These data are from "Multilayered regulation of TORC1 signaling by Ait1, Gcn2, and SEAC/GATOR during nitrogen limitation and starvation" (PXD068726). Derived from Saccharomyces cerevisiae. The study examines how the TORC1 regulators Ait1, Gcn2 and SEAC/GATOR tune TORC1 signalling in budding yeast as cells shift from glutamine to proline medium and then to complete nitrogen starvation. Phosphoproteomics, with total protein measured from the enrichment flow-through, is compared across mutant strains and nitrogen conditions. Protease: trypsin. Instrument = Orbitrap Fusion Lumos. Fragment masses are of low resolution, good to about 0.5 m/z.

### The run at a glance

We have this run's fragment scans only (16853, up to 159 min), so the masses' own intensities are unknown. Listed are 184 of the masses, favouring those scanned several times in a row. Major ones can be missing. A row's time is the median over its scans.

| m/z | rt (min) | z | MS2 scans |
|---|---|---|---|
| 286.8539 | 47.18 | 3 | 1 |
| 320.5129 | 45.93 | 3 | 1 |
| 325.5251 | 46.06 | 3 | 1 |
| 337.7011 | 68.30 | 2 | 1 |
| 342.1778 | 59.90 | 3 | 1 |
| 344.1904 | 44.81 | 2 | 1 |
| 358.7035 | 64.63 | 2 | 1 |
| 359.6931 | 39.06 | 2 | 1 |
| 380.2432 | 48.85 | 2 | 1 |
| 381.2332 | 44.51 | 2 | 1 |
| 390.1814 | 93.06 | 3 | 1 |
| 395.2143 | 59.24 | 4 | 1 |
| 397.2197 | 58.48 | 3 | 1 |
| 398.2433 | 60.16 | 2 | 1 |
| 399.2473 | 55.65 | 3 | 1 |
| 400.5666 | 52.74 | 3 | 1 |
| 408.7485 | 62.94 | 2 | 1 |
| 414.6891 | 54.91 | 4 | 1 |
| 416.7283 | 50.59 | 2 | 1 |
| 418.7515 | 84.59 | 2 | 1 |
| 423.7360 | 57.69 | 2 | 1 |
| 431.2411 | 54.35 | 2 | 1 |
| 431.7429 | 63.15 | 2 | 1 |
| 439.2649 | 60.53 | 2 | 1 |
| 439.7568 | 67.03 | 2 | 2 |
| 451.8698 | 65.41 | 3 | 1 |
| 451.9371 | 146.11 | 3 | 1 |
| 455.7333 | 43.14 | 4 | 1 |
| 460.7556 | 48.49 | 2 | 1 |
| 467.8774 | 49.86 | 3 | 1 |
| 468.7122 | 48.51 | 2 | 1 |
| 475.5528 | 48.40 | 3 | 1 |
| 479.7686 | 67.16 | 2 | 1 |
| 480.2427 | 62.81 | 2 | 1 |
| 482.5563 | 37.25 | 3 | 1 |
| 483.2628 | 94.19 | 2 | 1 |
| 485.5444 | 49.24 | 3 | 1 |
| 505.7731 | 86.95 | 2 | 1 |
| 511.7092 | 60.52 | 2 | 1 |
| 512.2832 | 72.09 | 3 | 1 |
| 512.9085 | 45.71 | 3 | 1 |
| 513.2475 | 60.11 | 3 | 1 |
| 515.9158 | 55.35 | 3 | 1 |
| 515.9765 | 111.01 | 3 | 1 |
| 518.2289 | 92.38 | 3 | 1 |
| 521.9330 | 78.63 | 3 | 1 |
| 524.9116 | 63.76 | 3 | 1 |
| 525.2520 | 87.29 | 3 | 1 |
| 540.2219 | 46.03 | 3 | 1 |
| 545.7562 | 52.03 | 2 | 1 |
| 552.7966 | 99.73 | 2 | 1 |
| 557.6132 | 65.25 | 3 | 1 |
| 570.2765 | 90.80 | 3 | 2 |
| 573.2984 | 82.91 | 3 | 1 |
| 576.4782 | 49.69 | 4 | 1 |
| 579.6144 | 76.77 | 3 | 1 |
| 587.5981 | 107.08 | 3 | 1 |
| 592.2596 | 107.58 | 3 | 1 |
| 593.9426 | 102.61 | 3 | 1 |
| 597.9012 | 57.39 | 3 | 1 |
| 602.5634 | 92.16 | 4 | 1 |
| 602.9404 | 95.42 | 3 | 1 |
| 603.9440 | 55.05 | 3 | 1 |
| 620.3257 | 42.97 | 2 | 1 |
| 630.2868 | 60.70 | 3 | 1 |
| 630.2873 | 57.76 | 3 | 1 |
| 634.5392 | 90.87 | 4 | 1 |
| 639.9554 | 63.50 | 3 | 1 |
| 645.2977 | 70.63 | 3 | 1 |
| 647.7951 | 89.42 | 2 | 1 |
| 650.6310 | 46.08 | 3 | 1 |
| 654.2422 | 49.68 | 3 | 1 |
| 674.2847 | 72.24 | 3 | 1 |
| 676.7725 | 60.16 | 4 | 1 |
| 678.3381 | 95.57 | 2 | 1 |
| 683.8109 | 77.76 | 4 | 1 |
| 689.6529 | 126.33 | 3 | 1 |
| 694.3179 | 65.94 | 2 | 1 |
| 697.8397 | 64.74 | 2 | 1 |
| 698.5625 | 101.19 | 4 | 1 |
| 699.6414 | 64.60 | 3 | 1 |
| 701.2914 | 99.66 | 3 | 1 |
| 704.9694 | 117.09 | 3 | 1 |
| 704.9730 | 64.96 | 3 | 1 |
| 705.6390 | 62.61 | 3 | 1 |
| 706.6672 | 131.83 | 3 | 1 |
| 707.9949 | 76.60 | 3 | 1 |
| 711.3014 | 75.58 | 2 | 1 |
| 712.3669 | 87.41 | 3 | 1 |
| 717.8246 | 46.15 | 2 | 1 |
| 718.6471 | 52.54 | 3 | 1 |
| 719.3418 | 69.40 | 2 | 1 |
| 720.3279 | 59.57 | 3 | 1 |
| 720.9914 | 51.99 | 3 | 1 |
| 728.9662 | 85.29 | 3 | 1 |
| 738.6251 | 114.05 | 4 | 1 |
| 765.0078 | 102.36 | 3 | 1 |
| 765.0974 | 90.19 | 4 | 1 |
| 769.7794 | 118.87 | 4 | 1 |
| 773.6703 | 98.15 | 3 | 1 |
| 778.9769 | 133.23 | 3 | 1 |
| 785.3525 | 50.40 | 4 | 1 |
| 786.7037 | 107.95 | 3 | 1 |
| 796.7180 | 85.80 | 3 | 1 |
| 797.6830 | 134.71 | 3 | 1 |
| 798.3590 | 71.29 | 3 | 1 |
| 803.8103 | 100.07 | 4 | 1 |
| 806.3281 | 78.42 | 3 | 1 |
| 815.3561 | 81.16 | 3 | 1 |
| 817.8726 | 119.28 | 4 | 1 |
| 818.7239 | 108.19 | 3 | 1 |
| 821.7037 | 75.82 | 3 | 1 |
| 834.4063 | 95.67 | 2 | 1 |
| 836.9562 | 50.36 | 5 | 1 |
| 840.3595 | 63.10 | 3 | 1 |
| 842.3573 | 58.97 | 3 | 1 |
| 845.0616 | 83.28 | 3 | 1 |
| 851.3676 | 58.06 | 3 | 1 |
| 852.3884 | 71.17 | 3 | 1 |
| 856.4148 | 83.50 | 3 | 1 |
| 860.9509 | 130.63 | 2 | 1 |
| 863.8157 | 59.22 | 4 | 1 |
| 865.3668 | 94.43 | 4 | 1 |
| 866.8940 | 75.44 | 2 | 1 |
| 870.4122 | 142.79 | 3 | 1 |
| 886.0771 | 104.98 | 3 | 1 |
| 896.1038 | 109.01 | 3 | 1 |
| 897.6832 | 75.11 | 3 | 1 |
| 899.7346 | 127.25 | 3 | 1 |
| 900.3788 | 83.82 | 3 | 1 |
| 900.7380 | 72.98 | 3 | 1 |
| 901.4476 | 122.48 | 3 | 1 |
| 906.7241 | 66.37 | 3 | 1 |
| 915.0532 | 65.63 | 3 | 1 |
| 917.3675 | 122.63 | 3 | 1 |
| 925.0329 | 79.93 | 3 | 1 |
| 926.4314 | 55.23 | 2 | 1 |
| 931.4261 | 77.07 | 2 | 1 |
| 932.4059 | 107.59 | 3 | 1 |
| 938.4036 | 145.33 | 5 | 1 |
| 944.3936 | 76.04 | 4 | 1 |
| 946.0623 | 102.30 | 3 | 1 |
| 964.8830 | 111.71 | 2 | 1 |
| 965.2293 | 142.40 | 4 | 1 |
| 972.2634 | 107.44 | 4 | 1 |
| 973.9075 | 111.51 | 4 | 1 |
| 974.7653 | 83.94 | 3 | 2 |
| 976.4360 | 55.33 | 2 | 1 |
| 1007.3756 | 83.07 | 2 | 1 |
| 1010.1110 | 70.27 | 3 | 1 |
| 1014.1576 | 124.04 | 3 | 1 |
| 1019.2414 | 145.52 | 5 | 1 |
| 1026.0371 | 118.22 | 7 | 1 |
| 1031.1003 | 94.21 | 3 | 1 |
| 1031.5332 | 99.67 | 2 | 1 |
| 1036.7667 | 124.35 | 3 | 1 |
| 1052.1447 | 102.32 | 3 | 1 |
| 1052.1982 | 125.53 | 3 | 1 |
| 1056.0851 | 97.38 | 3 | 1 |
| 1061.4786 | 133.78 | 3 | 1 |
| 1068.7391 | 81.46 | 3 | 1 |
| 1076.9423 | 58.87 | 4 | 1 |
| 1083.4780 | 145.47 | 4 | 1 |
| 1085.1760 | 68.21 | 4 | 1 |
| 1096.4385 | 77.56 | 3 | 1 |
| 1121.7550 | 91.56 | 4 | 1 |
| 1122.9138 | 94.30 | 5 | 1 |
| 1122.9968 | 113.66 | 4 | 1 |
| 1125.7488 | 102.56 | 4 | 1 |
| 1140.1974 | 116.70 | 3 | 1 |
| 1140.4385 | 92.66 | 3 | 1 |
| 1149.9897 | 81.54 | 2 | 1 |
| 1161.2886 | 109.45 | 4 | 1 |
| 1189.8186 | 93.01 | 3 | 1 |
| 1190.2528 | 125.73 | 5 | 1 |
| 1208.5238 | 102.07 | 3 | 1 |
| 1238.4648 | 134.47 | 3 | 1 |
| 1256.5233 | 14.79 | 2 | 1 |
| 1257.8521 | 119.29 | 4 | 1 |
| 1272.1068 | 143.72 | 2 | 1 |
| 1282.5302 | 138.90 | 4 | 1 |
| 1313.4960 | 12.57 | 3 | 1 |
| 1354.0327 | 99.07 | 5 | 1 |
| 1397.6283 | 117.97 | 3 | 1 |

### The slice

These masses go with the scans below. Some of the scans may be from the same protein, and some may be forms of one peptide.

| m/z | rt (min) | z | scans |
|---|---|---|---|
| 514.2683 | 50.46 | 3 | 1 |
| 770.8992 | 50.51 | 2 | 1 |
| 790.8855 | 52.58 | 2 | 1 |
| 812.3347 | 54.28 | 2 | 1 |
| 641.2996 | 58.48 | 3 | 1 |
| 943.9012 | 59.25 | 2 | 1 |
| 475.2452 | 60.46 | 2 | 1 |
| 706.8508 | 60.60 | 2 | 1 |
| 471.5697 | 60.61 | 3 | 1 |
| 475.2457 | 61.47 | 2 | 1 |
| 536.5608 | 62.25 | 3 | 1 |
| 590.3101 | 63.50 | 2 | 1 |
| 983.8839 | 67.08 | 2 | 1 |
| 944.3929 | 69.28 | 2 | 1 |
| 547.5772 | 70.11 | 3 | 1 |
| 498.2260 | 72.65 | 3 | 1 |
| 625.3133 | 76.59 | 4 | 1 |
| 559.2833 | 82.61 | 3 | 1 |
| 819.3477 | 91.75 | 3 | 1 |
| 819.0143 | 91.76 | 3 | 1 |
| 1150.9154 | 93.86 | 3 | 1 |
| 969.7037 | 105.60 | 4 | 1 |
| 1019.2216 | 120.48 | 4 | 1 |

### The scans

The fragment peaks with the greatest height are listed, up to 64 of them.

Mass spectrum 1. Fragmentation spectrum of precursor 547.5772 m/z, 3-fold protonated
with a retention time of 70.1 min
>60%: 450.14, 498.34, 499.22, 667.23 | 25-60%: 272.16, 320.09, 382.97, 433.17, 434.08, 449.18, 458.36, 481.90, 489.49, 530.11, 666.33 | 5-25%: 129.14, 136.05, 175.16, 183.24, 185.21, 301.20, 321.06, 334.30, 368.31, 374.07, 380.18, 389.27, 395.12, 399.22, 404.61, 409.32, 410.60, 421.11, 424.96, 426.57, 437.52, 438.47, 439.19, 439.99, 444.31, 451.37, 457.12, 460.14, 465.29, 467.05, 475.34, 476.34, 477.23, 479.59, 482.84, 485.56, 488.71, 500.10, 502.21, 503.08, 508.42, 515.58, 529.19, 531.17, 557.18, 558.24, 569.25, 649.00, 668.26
Marked peaks: y1+ = 175.16, y2+ = 272.16, b2+ = 301.20, b4+ = 530.11, y5-H3PO4+ = 569.25, y6++ or b6++ = 382.97, y5+ or b5+ = 667.23, imm. Y = 136.05
Match: HYNDHPLPPMS(ph)PR
Confidence: almost certain
Alternatives: none close
From: RHO1 GDP-GTP exchange protein 2 (ROM2, P51862)

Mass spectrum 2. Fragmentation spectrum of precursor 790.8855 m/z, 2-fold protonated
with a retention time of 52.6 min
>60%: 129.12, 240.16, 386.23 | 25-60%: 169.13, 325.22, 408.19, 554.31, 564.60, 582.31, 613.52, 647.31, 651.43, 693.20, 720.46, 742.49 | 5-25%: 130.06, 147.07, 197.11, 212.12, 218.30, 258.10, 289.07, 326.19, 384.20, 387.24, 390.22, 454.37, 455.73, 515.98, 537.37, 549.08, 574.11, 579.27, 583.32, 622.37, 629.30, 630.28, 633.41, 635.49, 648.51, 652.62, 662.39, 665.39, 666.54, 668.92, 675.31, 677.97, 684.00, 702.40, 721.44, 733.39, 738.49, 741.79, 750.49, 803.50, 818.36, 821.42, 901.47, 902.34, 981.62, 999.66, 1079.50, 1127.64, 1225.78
Marked peaks: y1+ = 147.07, y3+ = 289.07, y4+ = 386.23, y6+ = 554.31, y8+ = 818.36, y12++ = 662.39, b2+ = 258.10, b4+ = 454.37, b5+ = 582.31, y1-H2O+ = 129.12, y8-H3PO4+ = 720.46, y9-H3PO4+ = 901.47, y13-H3PO4++ = 677.97, b2-H2O+ = 240.16, b6-H3PO4+ = 665.39, b12-H3PO4++ = 633.41, b13-H3PO4++ = 668.92, y12-H3PO4++ or y11++ = 613.52, precursor-H3PO4++ = 741.79, y4+ iso1 = 387.24, b5+ iso1 = 583.32, y9-H3PO4+ iso1 = 902.34
Match: KEPVKT(ph)PS(ph)PAPAAK
Confidence: almost certain
Alternatives: none close
From: Actin-binding protein (ABP1, P15891)

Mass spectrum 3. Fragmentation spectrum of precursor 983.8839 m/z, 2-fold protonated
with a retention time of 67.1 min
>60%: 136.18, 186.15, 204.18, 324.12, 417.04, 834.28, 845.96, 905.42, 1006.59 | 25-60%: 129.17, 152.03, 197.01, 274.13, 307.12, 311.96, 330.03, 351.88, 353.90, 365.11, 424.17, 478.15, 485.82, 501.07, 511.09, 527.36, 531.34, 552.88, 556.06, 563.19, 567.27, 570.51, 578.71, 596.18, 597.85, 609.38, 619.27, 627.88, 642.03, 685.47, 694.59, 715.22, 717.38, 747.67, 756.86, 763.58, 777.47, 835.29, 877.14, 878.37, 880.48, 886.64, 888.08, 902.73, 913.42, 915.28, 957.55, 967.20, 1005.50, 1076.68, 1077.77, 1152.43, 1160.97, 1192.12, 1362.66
Marked peaks: y2+ = 204.18, y6+ = 619.27, y9+ = 834.28, y10+ = 905.42, y11+ = 1006.59, y1-H2O+ = 129.17, y2-H2O+ = 186.15, y9+ iso1 = 835.29
Match: NGST(ph)PDT(ph)QTASAGSDNVGK
Confidence: about even
Alternatives: NGS(ph)T(ph)PDTQTASAGSDNVGK [less likely]; NGS(ph)TPDT(ph)QTASAGSDNVGK [less likely]; NGST(ph)PDTQT(ph)ASAGSDNVGK [less likely]
The site of the modification is ambiguous.
From: Guanine nucleotide-binding protein alpha-2 subunit (GPA2, P10823)

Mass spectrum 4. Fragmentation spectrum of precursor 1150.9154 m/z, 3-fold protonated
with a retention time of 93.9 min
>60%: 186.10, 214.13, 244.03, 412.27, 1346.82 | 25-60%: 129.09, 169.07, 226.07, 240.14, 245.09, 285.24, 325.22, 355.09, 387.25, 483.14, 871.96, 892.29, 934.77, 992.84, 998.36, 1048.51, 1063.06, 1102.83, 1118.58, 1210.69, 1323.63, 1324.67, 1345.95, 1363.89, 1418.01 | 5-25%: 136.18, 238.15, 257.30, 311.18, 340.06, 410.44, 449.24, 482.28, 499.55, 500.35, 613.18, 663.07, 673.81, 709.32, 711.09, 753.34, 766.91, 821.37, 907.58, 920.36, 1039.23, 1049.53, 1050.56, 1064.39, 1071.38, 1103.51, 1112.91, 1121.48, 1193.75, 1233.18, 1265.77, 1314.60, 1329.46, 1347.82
Marked peaks: y2+ = 244.03, y4+ = 412.27, y12+ = 1346.82, y31+++ = 1112.91, b2+ = 214.13, b3+ = 285.24, b12+ = 1210.69, y1-H2O+ = 129.09, y2-H2O+ = 226.07, y10-H3PO4+ = 1048.51, y19-H2O++ = 1063.06, b4-NH3+ = 355.09, b6-H2O+ = 482.28, b6-NH3+ = 483.14, a2+ = 186.10, a3+ = 257.30, y12++ or y13-H3PO4++ = 673.81, y12+ iso1 = 1347.82
Match: NVASGAPVQKEEPEQEEIAPSLPS(ph)RNSIPAPK with an M+1 precursor
Confidence: about even
Alternatives: NVASGAPVQKEEPEQEEIAPSLPSRNS(ph)IPAPK with an M+1 precursor [less likely]
The site of the modification is ambiguous.
From: Actin-binding protein (ABP1, P15891)

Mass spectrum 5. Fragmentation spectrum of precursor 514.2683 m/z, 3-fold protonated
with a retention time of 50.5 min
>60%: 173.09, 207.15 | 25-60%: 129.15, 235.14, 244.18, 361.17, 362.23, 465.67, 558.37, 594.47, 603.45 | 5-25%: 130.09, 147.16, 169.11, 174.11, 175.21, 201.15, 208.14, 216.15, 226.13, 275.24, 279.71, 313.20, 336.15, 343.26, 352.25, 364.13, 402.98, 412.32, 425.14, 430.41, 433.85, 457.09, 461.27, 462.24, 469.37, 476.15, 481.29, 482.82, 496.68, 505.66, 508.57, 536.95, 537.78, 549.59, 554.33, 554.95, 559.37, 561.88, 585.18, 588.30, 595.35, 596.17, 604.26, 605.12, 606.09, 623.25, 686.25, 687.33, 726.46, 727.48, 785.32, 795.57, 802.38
Marked peaks: y1+ = 147.16, y2+ = 275.24, y3+ = 362.23, y4+ = 461.27, y5+ = 558.37, y5++ = 279.71, y7+ = 726.46, y10++ = 554.95, y11++ = 603.45, b2+ = 235.14, b3+ = 336.15, b13+++ = 465.67, y1-H2O+ = 129.15, b12-H3PO4++ = 585.18, a2+ = 207.15, precursor-H2O+++ = 508.57, y5+ iso1 = 559.37
Match: SFTPSKS(ph)PAPVSKK
Confidence: highly likely
Alternatives: none close
From: Actin-binding protein (ABP1, P15891)

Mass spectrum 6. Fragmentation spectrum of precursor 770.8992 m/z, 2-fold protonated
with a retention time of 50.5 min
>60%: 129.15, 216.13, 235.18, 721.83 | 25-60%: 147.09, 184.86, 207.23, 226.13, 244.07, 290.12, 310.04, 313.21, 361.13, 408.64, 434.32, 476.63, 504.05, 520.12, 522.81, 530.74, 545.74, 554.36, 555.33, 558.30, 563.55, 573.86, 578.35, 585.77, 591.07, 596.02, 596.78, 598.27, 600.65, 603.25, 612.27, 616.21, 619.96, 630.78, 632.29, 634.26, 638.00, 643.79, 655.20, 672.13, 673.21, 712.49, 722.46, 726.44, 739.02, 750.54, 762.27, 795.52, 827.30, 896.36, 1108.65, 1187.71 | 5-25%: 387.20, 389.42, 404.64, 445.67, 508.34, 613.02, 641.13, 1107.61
The same neutral mass as scan 5, at another charge and at about the same time. Recurring here: that scan's b2+, y1+, y5+, y7+ and y11++.
Marked peaks: y1+ = 147.09, y5+ = 558.30, y7+ = 726.44, y10+ = 1108.65, y11++ = 603.25, b2+ = 235.18, b5+ = 520.12, y1-H2O+ = 129.15, y8-H3PO4+ = 795.52, y11-H3PO4+ = 1107.61, a2+ = 207.23, precursor-H3PO4++ = 721.83
Match: SFTPSKS(ph)PAPVSKK
Confidence: highly likely
Alternatives: none close
From: Actin-binding protein (ABP1, P15891)

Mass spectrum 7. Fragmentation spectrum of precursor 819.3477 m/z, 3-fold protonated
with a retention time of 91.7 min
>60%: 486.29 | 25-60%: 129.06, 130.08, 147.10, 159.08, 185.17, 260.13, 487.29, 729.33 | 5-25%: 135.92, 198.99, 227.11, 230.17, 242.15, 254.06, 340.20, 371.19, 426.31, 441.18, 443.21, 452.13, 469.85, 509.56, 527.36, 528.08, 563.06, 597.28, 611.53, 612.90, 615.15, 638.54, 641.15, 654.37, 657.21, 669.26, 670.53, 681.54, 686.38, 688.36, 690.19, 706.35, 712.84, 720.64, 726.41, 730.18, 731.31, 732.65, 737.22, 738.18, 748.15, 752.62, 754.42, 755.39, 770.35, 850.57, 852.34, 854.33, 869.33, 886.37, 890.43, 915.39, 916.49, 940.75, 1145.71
Marked peaks: y1+ = 147.10, y2+ = 260.13, y4+ = 486.29, y6+ = 729.33, y7+ = 915.39, y11++ = 688.36, b6+ = 737.22, b7+ = 852.34, y1-H2O+ = 129.06, y2-H2O+ = 242.15, y3-H2O+ = 371.19, y5-H2O+ = 597.28, b4-H3PO4+ = 426.31, b7-H3PO4+ = 754.42, imm. W = 159.08, y4+ iso1 = 487.29, y6+ iso1 = 730.18
Match: ISS(ph)RVNDNNDDDDWNEPELK with an M+1 precursor
Confidence: about even
Alternatives: IS(ph)SRVNDNNDDDDWNEPELK with an M+1 precursor [about even]
The site of the modification is ambiguous.
From: Actin-binding protein (ABP1, P15891)

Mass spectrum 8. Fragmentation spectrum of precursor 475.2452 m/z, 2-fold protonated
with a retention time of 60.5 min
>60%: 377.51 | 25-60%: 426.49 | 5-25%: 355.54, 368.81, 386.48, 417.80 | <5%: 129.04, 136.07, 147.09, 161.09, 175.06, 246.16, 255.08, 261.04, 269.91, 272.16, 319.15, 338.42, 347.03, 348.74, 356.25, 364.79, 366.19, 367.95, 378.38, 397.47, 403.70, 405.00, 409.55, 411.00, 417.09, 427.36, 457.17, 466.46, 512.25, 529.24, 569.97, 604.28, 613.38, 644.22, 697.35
Marked peaks: -
Match: not identified

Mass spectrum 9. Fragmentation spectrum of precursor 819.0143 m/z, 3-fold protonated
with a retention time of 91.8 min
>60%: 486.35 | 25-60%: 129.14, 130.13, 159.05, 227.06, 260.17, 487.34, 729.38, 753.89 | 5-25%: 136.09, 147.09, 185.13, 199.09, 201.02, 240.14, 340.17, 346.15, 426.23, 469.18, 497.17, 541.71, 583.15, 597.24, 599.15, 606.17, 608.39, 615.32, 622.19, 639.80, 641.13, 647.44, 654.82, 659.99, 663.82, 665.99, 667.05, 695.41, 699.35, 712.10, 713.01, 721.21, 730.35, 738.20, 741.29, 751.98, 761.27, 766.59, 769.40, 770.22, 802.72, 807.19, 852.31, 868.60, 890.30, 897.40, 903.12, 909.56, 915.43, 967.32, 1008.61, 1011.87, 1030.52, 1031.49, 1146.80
Marked peaks: y1+ = 147.09, y2+ = 260.17, y4+ = 486.35, y5+ = 615.32, y6+ = 729.38, y7+ = 915.43, y8+ = 1030.52, b2+ = 201.02, b7+ = 852.31, y1-H2O+ = 129.14, y7-H2O+ = 897.40, b4-H3PO4+ = 426.23, a3+ = 340.17, imm. W = 159.05, y4+ iso1 = 487.34, y6+ iso1 = 730.35, y8+ iso1 = 1031.49
Match: ISS(ph)RVNDNNDDDDWNEPELK
Confidence: more likely than not
Alternatives: IS(ph)SRVNDNNDDDDWNEPELK [less likely]
The site of the modification is ambiguous.
From: Actin-binding protein (ABP1, P15891)

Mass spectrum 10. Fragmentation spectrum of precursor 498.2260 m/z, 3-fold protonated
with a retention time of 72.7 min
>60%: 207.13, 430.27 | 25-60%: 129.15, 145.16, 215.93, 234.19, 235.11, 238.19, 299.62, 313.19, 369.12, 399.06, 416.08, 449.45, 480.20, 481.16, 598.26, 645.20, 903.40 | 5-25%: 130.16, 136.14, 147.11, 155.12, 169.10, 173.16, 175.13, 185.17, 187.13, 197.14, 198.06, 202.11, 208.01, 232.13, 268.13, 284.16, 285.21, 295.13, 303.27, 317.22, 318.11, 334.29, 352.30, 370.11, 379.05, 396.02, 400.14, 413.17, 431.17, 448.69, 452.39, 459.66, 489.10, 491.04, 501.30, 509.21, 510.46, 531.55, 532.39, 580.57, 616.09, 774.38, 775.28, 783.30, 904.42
Marked peaks: y1+ = 147.11, y2+ = 234.19, y4+ = 430.27, y4++ = 215.93, y5+ = 501.30, y6+ = 598.26, y6++ = 299.62, y9++ = 491.04, b3+ = 416.08, b9++ = 532.39, y1-H2O+ = 129.15, b3-H3PO4+ = 318.11, a2+ = 207.13, y4+ iso1 = 431.17
Match: SFT(ph)PSKS(ph)PAPVSK
Confidence: more likely than not
Alternatives: SFT(ph)PS(ph)KSPAPVSK [less likely]; S(ph)FTPSKS(ph)PAPVSK [less likely]
The site of the modification is ambiguous.
From: Actin-binding protein (ABP1, P15891)

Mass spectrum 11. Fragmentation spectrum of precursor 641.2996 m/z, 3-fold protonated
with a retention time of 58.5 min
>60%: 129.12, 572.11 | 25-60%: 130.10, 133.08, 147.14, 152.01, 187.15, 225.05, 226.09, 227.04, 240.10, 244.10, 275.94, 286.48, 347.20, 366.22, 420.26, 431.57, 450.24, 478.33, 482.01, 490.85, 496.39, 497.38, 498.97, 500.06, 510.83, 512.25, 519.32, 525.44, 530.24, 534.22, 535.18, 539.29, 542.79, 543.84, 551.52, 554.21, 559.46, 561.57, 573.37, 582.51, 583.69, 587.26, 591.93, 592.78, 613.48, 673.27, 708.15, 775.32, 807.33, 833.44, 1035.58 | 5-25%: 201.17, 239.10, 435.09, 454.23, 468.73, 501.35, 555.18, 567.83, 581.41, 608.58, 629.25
Marked peaks: y5+ = 572.11, y6+ = 673.27, y12++ = 629.25, y16++ = 833.44, b2++ = 129.12, b15++ = 775.32, y10-H3PO4++ = 501.35, b2-H2O+ = 239.10, b2-NH3+ = 240.10
Match: KQSSFSTGSAS(ph)TTPTQAR
Confidence: less likely
Alternatives: KQSSFSTGS(ph)ASTTPTQAR [less likely]; KQSSFSTGSAST(ph)TPTQAR [less likely]; KQSSFST(ph)GSASTTPTQAR [less likely]
The site of the modification is ambiguous.
From: RHO1 GDP-GTP exchange protein 2 (ROM2, P51862), if the peptide is right

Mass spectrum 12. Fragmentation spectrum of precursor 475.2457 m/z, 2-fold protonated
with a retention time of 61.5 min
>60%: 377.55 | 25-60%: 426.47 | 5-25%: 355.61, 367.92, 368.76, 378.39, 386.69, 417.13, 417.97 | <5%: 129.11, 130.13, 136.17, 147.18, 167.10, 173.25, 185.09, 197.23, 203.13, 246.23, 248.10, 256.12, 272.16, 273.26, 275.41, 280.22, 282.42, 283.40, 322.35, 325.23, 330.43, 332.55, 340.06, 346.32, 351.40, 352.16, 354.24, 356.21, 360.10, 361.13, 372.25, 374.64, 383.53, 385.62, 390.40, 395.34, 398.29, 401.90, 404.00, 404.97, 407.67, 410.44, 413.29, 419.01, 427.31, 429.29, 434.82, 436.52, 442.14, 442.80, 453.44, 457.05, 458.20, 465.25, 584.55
Marked peaks: -
Match: no confident match

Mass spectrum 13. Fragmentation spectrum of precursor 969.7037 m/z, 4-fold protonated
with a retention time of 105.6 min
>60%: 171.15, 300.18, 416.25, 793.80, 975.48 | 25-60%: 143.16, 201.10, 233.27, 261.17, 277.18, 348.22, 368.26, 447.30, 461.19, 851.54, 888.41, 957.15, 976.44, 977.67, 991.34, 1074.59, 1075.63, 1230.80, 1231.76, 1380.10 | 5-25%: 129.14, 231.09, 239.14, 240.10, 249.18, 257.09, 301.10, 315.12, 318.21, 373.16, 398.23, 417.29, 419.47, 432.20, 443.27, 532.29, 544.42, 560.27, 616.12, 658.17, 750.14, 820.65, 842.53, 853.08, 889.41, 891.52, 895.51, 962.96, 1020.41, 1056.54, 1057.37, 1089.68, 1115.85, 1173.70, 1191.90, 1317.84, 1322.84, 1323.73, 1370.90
Marked peaks: y4+ = 416.25, y5+ = 544.42, y8+ = 888.41, y9+ = 975.48, y10+ = 1074.59, y11+ = 1173.70, y12++ = 616.12, y13+ = 1317.84, y17++ = 851.54, y21++ = 1115.85, b2+ = 171.15, b3+ = 300.18, b4+ = 447.30, b5+ = 560.27, b10+ = 1020.41, y1-H2O+ = 129.14, y2-NH3+ = 201.10, y4-H2O+ = 398.23, y10-H2O+ = 1056.54, a2+ = 143.16, a5+ = 532.29, y25-H3PO4++ or b24++ = 1322.84, y4+ iso1 = 417.29, y8+ iso1 = 889.41, y9+ iso1 = 976.44, y10+ iso1 = 1075.63
Match: VAEFLGSTSQIS(ph)DTEFEHDPEASSGVVSSEQKPTAK with an M+1 precursor
Confidence: less likely
Alternatives: VAEFLGSTSQISDT(ph)EFEHDPEASSGVVSSEQKPTAK with an M+1 precursor [less likely]; VAEFLGSTS(ph)QISDTEFEHDPEASSGVVSSEQKPTAK with an M+1 precursor [less likely]; VAEFLGS(ph)TSQISDTEFEHDPEASSGVVSSEQKPTAK with an M+1 precursor [less likely]
The site of the modification is ambiguous.
From: DNA replication regulator SLD2 (SLD2, P34252)

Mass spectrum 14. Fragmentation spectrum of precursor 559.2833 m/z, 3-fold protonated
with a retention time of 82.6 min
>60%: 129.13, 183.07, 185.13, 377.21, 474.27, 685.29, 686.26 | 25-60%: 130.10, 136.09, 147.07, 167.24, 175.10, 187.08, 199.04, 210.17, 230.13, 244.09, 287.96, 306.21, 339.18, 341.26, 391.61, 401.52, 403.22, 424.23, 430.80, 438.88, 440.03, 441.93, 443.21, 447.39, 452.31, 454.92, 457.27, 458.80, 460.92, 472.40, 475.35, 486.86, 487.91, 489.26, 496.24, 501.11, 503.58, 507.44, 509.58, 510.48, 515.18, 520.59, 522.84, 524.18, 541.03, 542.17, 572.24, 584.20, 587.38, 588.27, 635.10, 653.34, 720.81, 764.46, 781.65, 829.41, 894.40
Marked peaks: y1+ = 147.07, y3+ = 424.23, y5+ = 653.34, y7+ = 894.40, y8++ = 496.24, y12++ = 720.81, b5+ = 572.24, b6+ = 685.29, b7++ = 391.61, b3-H3PO4+ = 306.21, b4-H3PO4+ = 377.21, b5-H3PO4+ = 474.27, imm. Y = 136.09
Match: VHS(ph)APIPLQTQYNK
Confidence: almost certain
Alternatives: none close
From: Peflin (PEF1, P53238)

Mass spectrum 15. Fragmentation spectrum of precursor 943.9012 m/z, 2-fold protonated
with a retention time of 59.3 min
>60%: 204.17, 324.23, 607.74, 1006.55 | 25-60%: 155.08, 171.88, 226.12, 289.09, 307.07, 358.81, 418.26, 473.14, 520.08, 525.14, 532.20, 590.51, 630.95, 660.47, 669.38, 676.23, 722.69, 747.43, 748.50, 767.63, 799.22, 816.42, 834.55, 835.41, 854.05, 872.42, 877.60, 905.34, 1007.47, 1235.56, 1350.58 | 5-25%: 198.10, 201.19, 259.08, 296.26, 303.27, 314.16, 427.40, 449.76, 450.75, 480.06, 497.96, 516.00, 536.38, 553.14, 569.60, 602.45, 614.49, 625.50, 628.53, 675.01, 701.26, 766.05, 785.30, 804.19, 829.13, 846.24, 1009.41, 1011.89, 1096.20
Marked peaks: y2+ = 204.17, y3+ = 303.27, y5+ = 532.20, y7+ = 676.23, y8+ = 747.43, y9+ = 834.55, y10+ = 905.34, y11+ = 1006.55, y13+ = 1235.56, y14+ = 1350.58, b2+ = 171.88, b3+ = 259.08, y9-H2O+ = 816.42, y16-H3PO4++ = 766.05, b2-NH3+ = 155.08, b5-NH3+ = 520.08, y11+ iso1 = 1007.47
Match: NGST(ph)PDTQTASAGSDNVGK
Confidence: highly likely
Alternatives: NGS(ph)TPDTQTASAGSDNVGK [less likely]
The site of the modification is ambiguous.
From: Guanine nucleotide-binding protein alpha-2 subunit (GPA2, P10823)

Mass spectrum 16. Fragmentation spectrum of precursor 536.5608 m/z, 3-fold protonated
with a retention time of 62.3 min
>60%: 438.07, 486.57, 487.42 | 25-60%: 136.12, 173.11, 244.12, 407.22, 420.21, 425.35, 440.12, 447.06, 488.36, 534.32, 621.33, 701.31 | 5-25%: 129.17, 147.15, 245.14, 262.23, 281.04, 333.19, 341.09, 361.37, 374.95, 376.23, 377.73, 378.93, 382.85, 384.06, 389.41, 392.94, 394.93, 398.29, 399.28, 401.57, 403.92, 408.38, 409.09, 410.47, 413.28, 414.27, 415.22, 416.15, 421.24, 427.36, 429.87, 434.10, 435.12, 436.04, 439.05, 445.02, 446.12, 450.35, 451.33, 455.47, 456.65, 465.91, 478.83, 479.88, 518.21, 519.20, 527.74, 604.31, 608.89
Marked peaks: y3+ = 333.19, y4+ = 420.21, y5+ = 534.32, y6+ = 621.33, y9++ = 486.57, b6-H3PO4+ = 701.31, b7-H3PO4++ = 394.93, y2+ or b4++ = 262.23, imm. Y = 136.12, y4+ iso1 = 421.24
Match: SMS(ph)HIYSTSNSASR
Confidence: less likely
Alternatives: SMSHIYS(ph)TSNSASR [less likely]; S(ph)MSHIYSTSNSASR [less likely]; SMSHIYST(ph)SNSASR [less likely]
The site of the modification is ambiguous.
From: RHO1 GDP-GTP exchange protein 2 (ROM2, P51862)

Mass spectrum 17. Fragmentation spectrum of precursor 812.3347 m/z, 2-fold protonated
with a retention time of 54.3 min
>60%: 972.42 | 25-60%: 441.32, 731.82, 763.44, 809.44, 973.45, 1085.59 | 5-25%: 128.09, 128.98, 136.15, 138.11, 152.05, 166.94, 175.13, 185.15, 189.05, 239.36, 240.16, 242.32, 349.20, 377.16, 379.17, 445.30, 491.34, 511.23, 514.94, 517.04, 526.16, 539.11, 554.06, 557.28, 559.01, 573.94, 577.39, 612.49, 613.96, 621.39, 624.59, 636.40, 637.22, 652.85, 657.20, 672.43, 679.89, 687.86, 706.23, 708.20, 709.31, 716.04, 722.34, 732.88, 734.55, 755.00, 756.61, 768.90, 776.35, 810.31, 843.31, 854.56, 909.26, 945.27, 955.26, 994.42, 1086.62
Marked peaks: y1+ = 175.13, y6+ = 621.39, y7+ = 722.34, y8+ = 809.44, y9+ = 972.42, y10+ = 1085.59, b4+ = 539.11, b4-H3PO4+ = 441.32, a4+ = 511.23, precursor-H3PO4++ = 763.44, imm. Y = 136.15, y8+ iso1 = 810.31, y9+ iso1 = 973.45, y10+ iso1 = 1086.62
Match: S(ph)M(ox)SHIYSTSNSASR
Confidence: more likely than not
Alternatives: SM(ox)S(ph)HIYSTSNSASR [less likely]
The site of the modification is ambiguous.
From: RHO1 GDP-GTP exchange protein 2 (ROM2, P51862)

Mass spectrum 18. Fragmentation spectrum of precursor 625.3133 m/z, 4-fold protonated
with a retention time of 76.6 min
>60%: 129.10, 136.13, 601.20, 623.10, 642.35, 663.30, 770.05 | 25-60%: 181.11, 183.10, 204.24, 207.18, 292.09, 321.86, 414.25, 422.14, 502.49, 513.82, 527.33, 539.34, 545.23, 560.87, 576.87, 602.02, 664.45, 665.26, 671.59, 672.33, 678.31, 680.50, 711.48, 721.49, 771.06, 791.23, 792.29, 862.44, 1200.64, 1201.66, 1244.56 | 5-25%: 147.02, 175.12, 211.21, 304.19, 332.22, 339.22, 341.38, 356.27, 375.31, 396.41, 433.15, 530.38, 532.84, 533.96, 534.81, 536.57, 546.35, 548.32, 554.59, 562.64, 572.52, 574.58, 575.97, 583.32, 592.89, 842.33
Marked peaks: y1+ = 147.02, y2+ = 204.24, y4+ = 414.25, b4+ = 548.32, b5+ = 663.30, b5++ = 332.22, b6+ = 791.23, b7+ = 862.44, b10+ = 1200.64, y1-H2O+ = 129.10, y10++ or b10++ = 601.20, b5+ iso1 = 664.45
Match: ERDFDQAPLKPNQSSY(ph)KPIGK
Confidence: about even
Alternatives: ERDFDQAPLKPNQS(ph)SYKPIGK [less likely]; ERDFDQAPLKPNQSS(ph)YKPIGK [less likely]
The site of the modification is ambiguous.
From: Actin-binding protein (ABP1, P15891)

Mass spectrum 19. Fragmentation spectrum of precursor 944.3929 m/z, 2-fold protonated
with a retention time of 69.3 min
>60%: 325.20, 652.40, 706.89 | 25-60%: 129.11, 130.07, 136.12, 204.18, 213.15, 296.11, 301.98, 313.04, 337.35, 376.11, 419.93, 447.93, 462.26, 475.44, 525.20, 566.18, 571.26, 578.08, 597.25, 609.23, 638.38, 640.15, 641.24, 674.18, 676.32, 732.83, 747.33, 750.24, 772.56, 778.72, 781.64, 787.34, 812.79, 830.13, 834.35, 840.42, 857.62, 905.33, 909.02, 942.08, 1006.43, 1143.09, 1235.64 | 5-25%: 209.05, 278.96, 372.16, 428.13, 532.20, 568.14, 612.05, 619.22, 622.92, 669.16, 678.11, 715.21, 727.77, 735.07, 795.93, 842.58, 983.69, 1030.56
Against scan 15, this peptide measures about 0.98 Da heavier. The peaks in common include that scan's y2+, y5+, y7+, y8+, y9+, y10+, y11+ and y13+.
Marked peaks: y2+ = 204.18, y5+ = 532.20, y6+ = 619.22, y7+ = 676.32, y8+ = 747.33, y9+ = 834.35, y10+ = 905.33, y11+ = 1006.43, y13+ = 1235.64, y1-H2O+ = 129.11
Match: N(deam)GS(ph)TPDTQTASAGSDNVGK
Confidence: highly likely
Alternatives: none close
From: Guanine nucleotide-binding protein alpha-2 subunit (GPA2, P10823)

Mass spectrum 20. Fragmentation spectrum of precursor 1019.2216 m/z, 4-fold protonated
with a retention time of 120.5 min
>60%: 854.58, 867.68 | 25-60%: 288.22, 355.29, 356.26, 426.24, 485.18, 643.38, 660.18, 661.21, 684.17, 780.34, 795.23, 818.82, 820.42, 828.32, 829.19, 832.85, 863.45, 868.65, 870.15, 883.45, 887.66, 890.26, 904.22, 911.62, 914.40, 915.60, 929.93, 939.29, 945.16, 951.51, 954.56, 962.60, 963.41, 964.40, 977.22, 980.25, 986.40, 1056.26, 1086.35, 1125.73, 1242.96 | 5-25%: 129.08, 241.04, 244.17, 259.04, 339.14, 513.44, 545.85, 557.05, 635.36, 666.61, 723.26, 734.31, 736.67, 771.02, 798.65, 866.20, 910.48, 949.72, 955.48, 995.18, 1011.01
Marked peaks: y6+ = 660.18, y9++ = 485.18, y10+ = 1056.26, y18++ = 939.29, b6+ = 684.17, b8+ = 883.45, b9+ = 980.25, y18-H2O++ = 929.93, y19-H3PO4++ = 954.56, b7-NH3+ = 795.23, b8-NH3+ = 866.20, y6+ iso1 = 661.21
Match: QEEAPEQAPEEEIEEEAEEAAPQLPSRSS(ph)AAPPPPPR with an M+1 precursor
Confidence: about even
Alternatives: QEEAPEQAPEEEIEEEAEEAAPQLPSRS(ph)SAAPPPPPR with an M+1 precursor [less likely]; QEEAPEQAPEEEIEEEAEEAAPQLPS(ph)RSSAAPPPPPR with an M+1 precursor [less likely]
The site of the modification is ambiguous.
From: Actin-binding protein (ABP1, P15891), if the peptide is right

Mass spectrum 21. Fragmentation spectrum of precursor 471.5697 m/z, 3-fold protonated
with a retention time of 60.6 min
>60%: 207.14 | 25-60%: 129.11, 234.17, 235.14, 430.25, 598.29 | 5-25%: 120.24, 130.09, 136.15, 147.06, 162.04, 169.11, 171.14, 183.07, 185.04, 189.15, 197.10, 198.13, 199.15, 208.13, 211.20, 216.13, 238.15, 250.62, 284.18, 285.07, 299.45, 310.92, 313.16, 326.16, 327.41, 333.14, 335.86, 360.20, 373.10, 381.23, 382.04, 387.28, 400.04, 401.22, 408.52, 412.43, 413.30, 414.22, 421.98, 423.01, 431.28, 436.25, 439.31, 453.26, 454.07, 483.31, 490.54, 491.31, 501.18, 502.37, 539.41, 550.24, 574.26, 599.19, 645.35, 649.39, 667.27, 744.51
Compared with scan 5, this peptide measures about 128.10 Da lighter. Recurring here: scan 5's y1+. Moved by the same mass, divided by the ion's charge: scan 5's y3+ to 234.17 (y2+ here), y4+ to 333.14 (y3+ here), y5+ to 430.25 (y4+ here), y7+ to 598.29 (y6+ here), y11++ to 539.41 (y10++ here).
Marked peaks: y1+ = 147.06, y2+ = 234.17, y3+ = 333.14, y4+ = 430.25, y5+ = 501.18, y6+ = 598.29, y10++ = 539.41, y1-H2O+ = 129.11, a2+ = 207.14, y2-H2O+ or y4++ = 216.13, y10-H3PO4++ or y9++ = 490.54, y4+ iso1 = 431.28, y6+ iso1 = 599.19
Match: SFTPSKS(ph)PAPVSK
Confidence: more likely than not
Alternatives: SFTPS(ph)KSPAPVSK [less likely]; SFT(ph)PSKSPAPVSK [less likely]
The site of the modification is ambiguous.
From: Actin-binding protein (ABP1, P15891)

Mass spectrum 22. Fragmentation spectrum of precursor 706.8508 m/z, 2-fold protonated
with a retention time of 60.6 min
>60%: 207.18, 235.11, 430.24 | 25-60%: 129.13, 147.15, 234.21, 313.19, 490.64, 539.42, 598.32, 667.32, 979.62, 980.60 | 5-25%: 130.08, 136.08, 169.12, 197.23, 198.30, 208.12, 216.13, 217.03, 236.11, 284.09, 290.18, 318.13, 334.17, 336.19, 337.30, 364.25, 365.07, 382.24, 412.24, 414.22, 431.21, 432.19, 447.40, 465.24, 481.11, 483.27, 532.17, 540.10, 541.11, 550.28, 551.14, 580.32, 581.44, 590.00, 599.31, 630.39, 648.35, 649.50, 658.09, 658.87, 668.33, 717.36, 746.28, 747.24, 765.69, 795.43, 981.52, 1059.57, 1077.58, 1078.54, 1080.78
Relative to scan 5, this peptide measures about 128.10 Da lighter. The peaks in common include scan 5's b2+, b3+ and y1+. Moved by the same mass, divided by the ion's charge: that scan's y3+ to 234.21 (y2+ here), y5+ to 430.24 (y4+ here), y7+ to 598.32 (y6+ here), y11++ to 539.42 (y10++ here).
Marked peaks: y1+ = 147.15, y2+ = 234.21, y4+ = 430.24, y6+ = 598.32, y8++ = 447.40, y10+ = 1077.58, y10++ = 539.42, y11++ = 590.00, b2+ = 235.11, b3+ = 336.19, b6+ = 648.35, y1-H2O+ = 129.13, y2-H2O+ = 216.13, y4-H2O+ = 412.24, y5-H2O+ = 483.27, y6-H2O+ = 580.32, y7-H3PO4+ = 667.32, y7-H3PO4++ = 334.17, y8-H3PO4+ = 795.43, y10-H3PO4+ = 979.62, y10-H2O+ = 1059.57, b3-H2O+ = 318.13, b6-H2O+ = 630.39, b7-H3PO4+ = 717.36, a2+ = 207.18, y9++ or y10-H3PO4++ = 490.64, precursor-H3PO4++ = 658.09, y4+ iso1 = 431.21, y6+ iso1 = 599.31, y7-H3PO4+ iso1 = 668.33, y10+ iso1 = 1078.54
Match: SFTPSKS(ph)PAPVSK
Confidence: almost certain
Alternatives: none close
From: Actin-binding protein (ABP1, P15891)

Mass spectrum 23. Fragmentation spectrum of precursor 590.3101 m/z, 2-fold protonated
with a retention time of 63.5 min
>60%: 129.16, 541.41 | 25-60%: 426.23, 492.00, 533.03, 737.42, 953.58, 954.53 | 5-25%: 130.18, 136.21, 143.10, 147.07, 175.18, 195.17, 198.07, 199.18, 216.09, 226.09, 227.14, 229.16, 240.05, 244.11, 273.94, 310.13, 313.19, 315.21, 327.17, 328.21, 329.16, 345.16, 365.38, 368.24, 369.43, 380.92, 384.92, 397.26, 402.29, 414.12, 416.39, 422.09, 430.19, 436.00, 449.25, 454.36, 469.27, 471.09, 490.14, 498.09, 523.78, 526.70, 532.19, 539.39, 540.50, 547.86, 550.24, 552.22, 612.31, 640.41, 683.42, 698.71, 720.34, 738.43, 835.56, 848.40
Marked peaks: y1+ = 147.07, y2+ = 244.11, y7+ = 835.56, b2+ = 216.09, b3+ = 345.16, y1-H2O+ = 129.16, y2-H2O+ = 226.09, y2-NH3+ = 227.14, y3-H3PO4+ = 313.19, y4-H3PO4+ = 426.23, y5-H3PO4+ = 539.39, y6-H3PO4+ = 640.41, y7-H3PO4+ = 737.42, y9-H3PO4+ = 953.58, b2-H2O+ = 198.07, b2-NH3+ = 199.18, b3-H2O+ = 327.17, b3-NH3+ = 328.21, precursor-H3PO4++ = 541.41, y9-H3PO4+ iso1 = 954.53
Match: KSEPTIIS(ph)PK
Confidence: highly likely
Alternatives: KSEPT(ph)IISPK [less likely]
The site of the modification is ambiguous.
From: Actin-binding protein (ABP1, P15891)

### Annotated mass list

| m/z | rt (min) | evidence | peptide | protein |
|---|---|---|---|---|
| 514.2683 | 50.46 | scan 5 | SFTPSKS(ph)PAPVSKK | ABP1 |
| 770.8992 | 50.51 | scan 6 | SFTPSKS(ph)PAPVSKK | ABP1 |
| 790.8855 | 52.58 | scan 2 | KEPVKT(ph)PS(ph)PAPAAK | ABP1 |
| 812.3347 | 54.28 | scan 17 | S(ph)M(ox)SHIYSTSNSASR (site uncertain) | ROM2 |
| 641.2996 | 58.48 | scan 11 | KQSSFSTGSAS(ph)TTPTQAR (only a guess) | ROM2, if the peptide is right |
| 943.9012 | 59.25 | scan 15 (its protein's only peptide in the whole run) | NGST(ph)PDTQTASAGSDNVGK (site uncertain) | GPA2 (rests on one peptide) |
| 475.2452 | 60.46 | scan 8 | not assigned | - |
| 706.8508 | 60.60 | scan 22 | SFTPSKS(ph)PAPVSK | ABP1 |
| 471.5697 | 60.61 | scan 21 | SFTPSKS(ph)PAPVSK (site uncertain) | ABP1 |
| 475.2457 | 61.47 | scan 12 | not assigned | - |
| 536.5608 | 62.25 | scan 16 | SMS(ph)HIYSTSNSASR (site uncertain) | ROM2 |
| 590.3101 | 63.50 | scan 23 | KSEPTIIS(ph)PK (site uncertain) | ABP1 |
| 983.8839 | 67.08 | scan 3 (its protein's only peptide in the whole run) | NGST(ph)PDT(ph)QTASAGSDNVGK (site uncertain) | GPA2 (rests on one peptide) |
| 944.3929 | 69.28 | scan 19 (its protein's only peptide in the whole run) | N(deam)GS(ph)TPDTQTASAGSDNVGK | GPA2 (rests on one peptide) |
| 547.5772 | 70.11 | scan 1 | HYNDHPLPPMS(ph)PR | ROM2 |
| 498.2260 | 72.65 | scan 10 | SFT(ph)PSKS(ph)PAPVSK (site uncertain) | ABP1 |
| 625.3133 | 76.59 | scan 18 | ERDFDQAPLKPNQSSY(ph)KPIGK (site uncertain) | ABP1 |
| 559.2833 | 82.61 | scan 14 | VHS(ph)APIPLQTQYNK | PEF1 |
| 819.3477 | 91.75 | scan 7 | ISS(ph)RVNDNNDDDDWNEPELK with an M+1 precursor (site uncertain) | ABP1 |
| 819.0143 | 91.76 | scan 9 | ISS(ph)RVNDNNDDDDWNEPELK (site uncertain) | ABP1 |
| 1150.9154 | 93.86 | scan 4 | NVASGAPVQKEEPEQEEIAPSLPS(ph)RNSIPAPK with an M+1 precursor (site uncertain) | ABP1 |
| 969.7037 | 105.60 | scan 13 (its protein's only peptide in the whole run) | VAEFLGSTSQIS(ph)DTEFEHDPEASSGVVSSEQKPTAK with an M+1 precursor (site uncertain) | SLD2 (rests on one peptide) |
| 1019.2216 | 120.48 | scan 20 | QEEAPEQAPEEEIEEEAEEAAPQLPSRSS(ph)AAPPPPPR with an M+1 precursor (only a guess) | ABP1, if the peptide is right |

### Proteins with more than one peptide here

- Scans 1, 16 and 17: 2 peptides of RHO1 GDP-GTP exchange protein 2 (ROM2, P51862). These scans cover residues 144-157 and 161-173 of its 1356 residues. Scan 11 may belong here too.
- Scans 2, 4, 5, 6, 7, 9, 10, 18, 21, 22 and 23: 7 peptides of Actin-binding protein (ABP1, P15891). These scans cover residues 163-230, 382-391 and 455-486 of its 592 residues. Scan 20 may belong here too.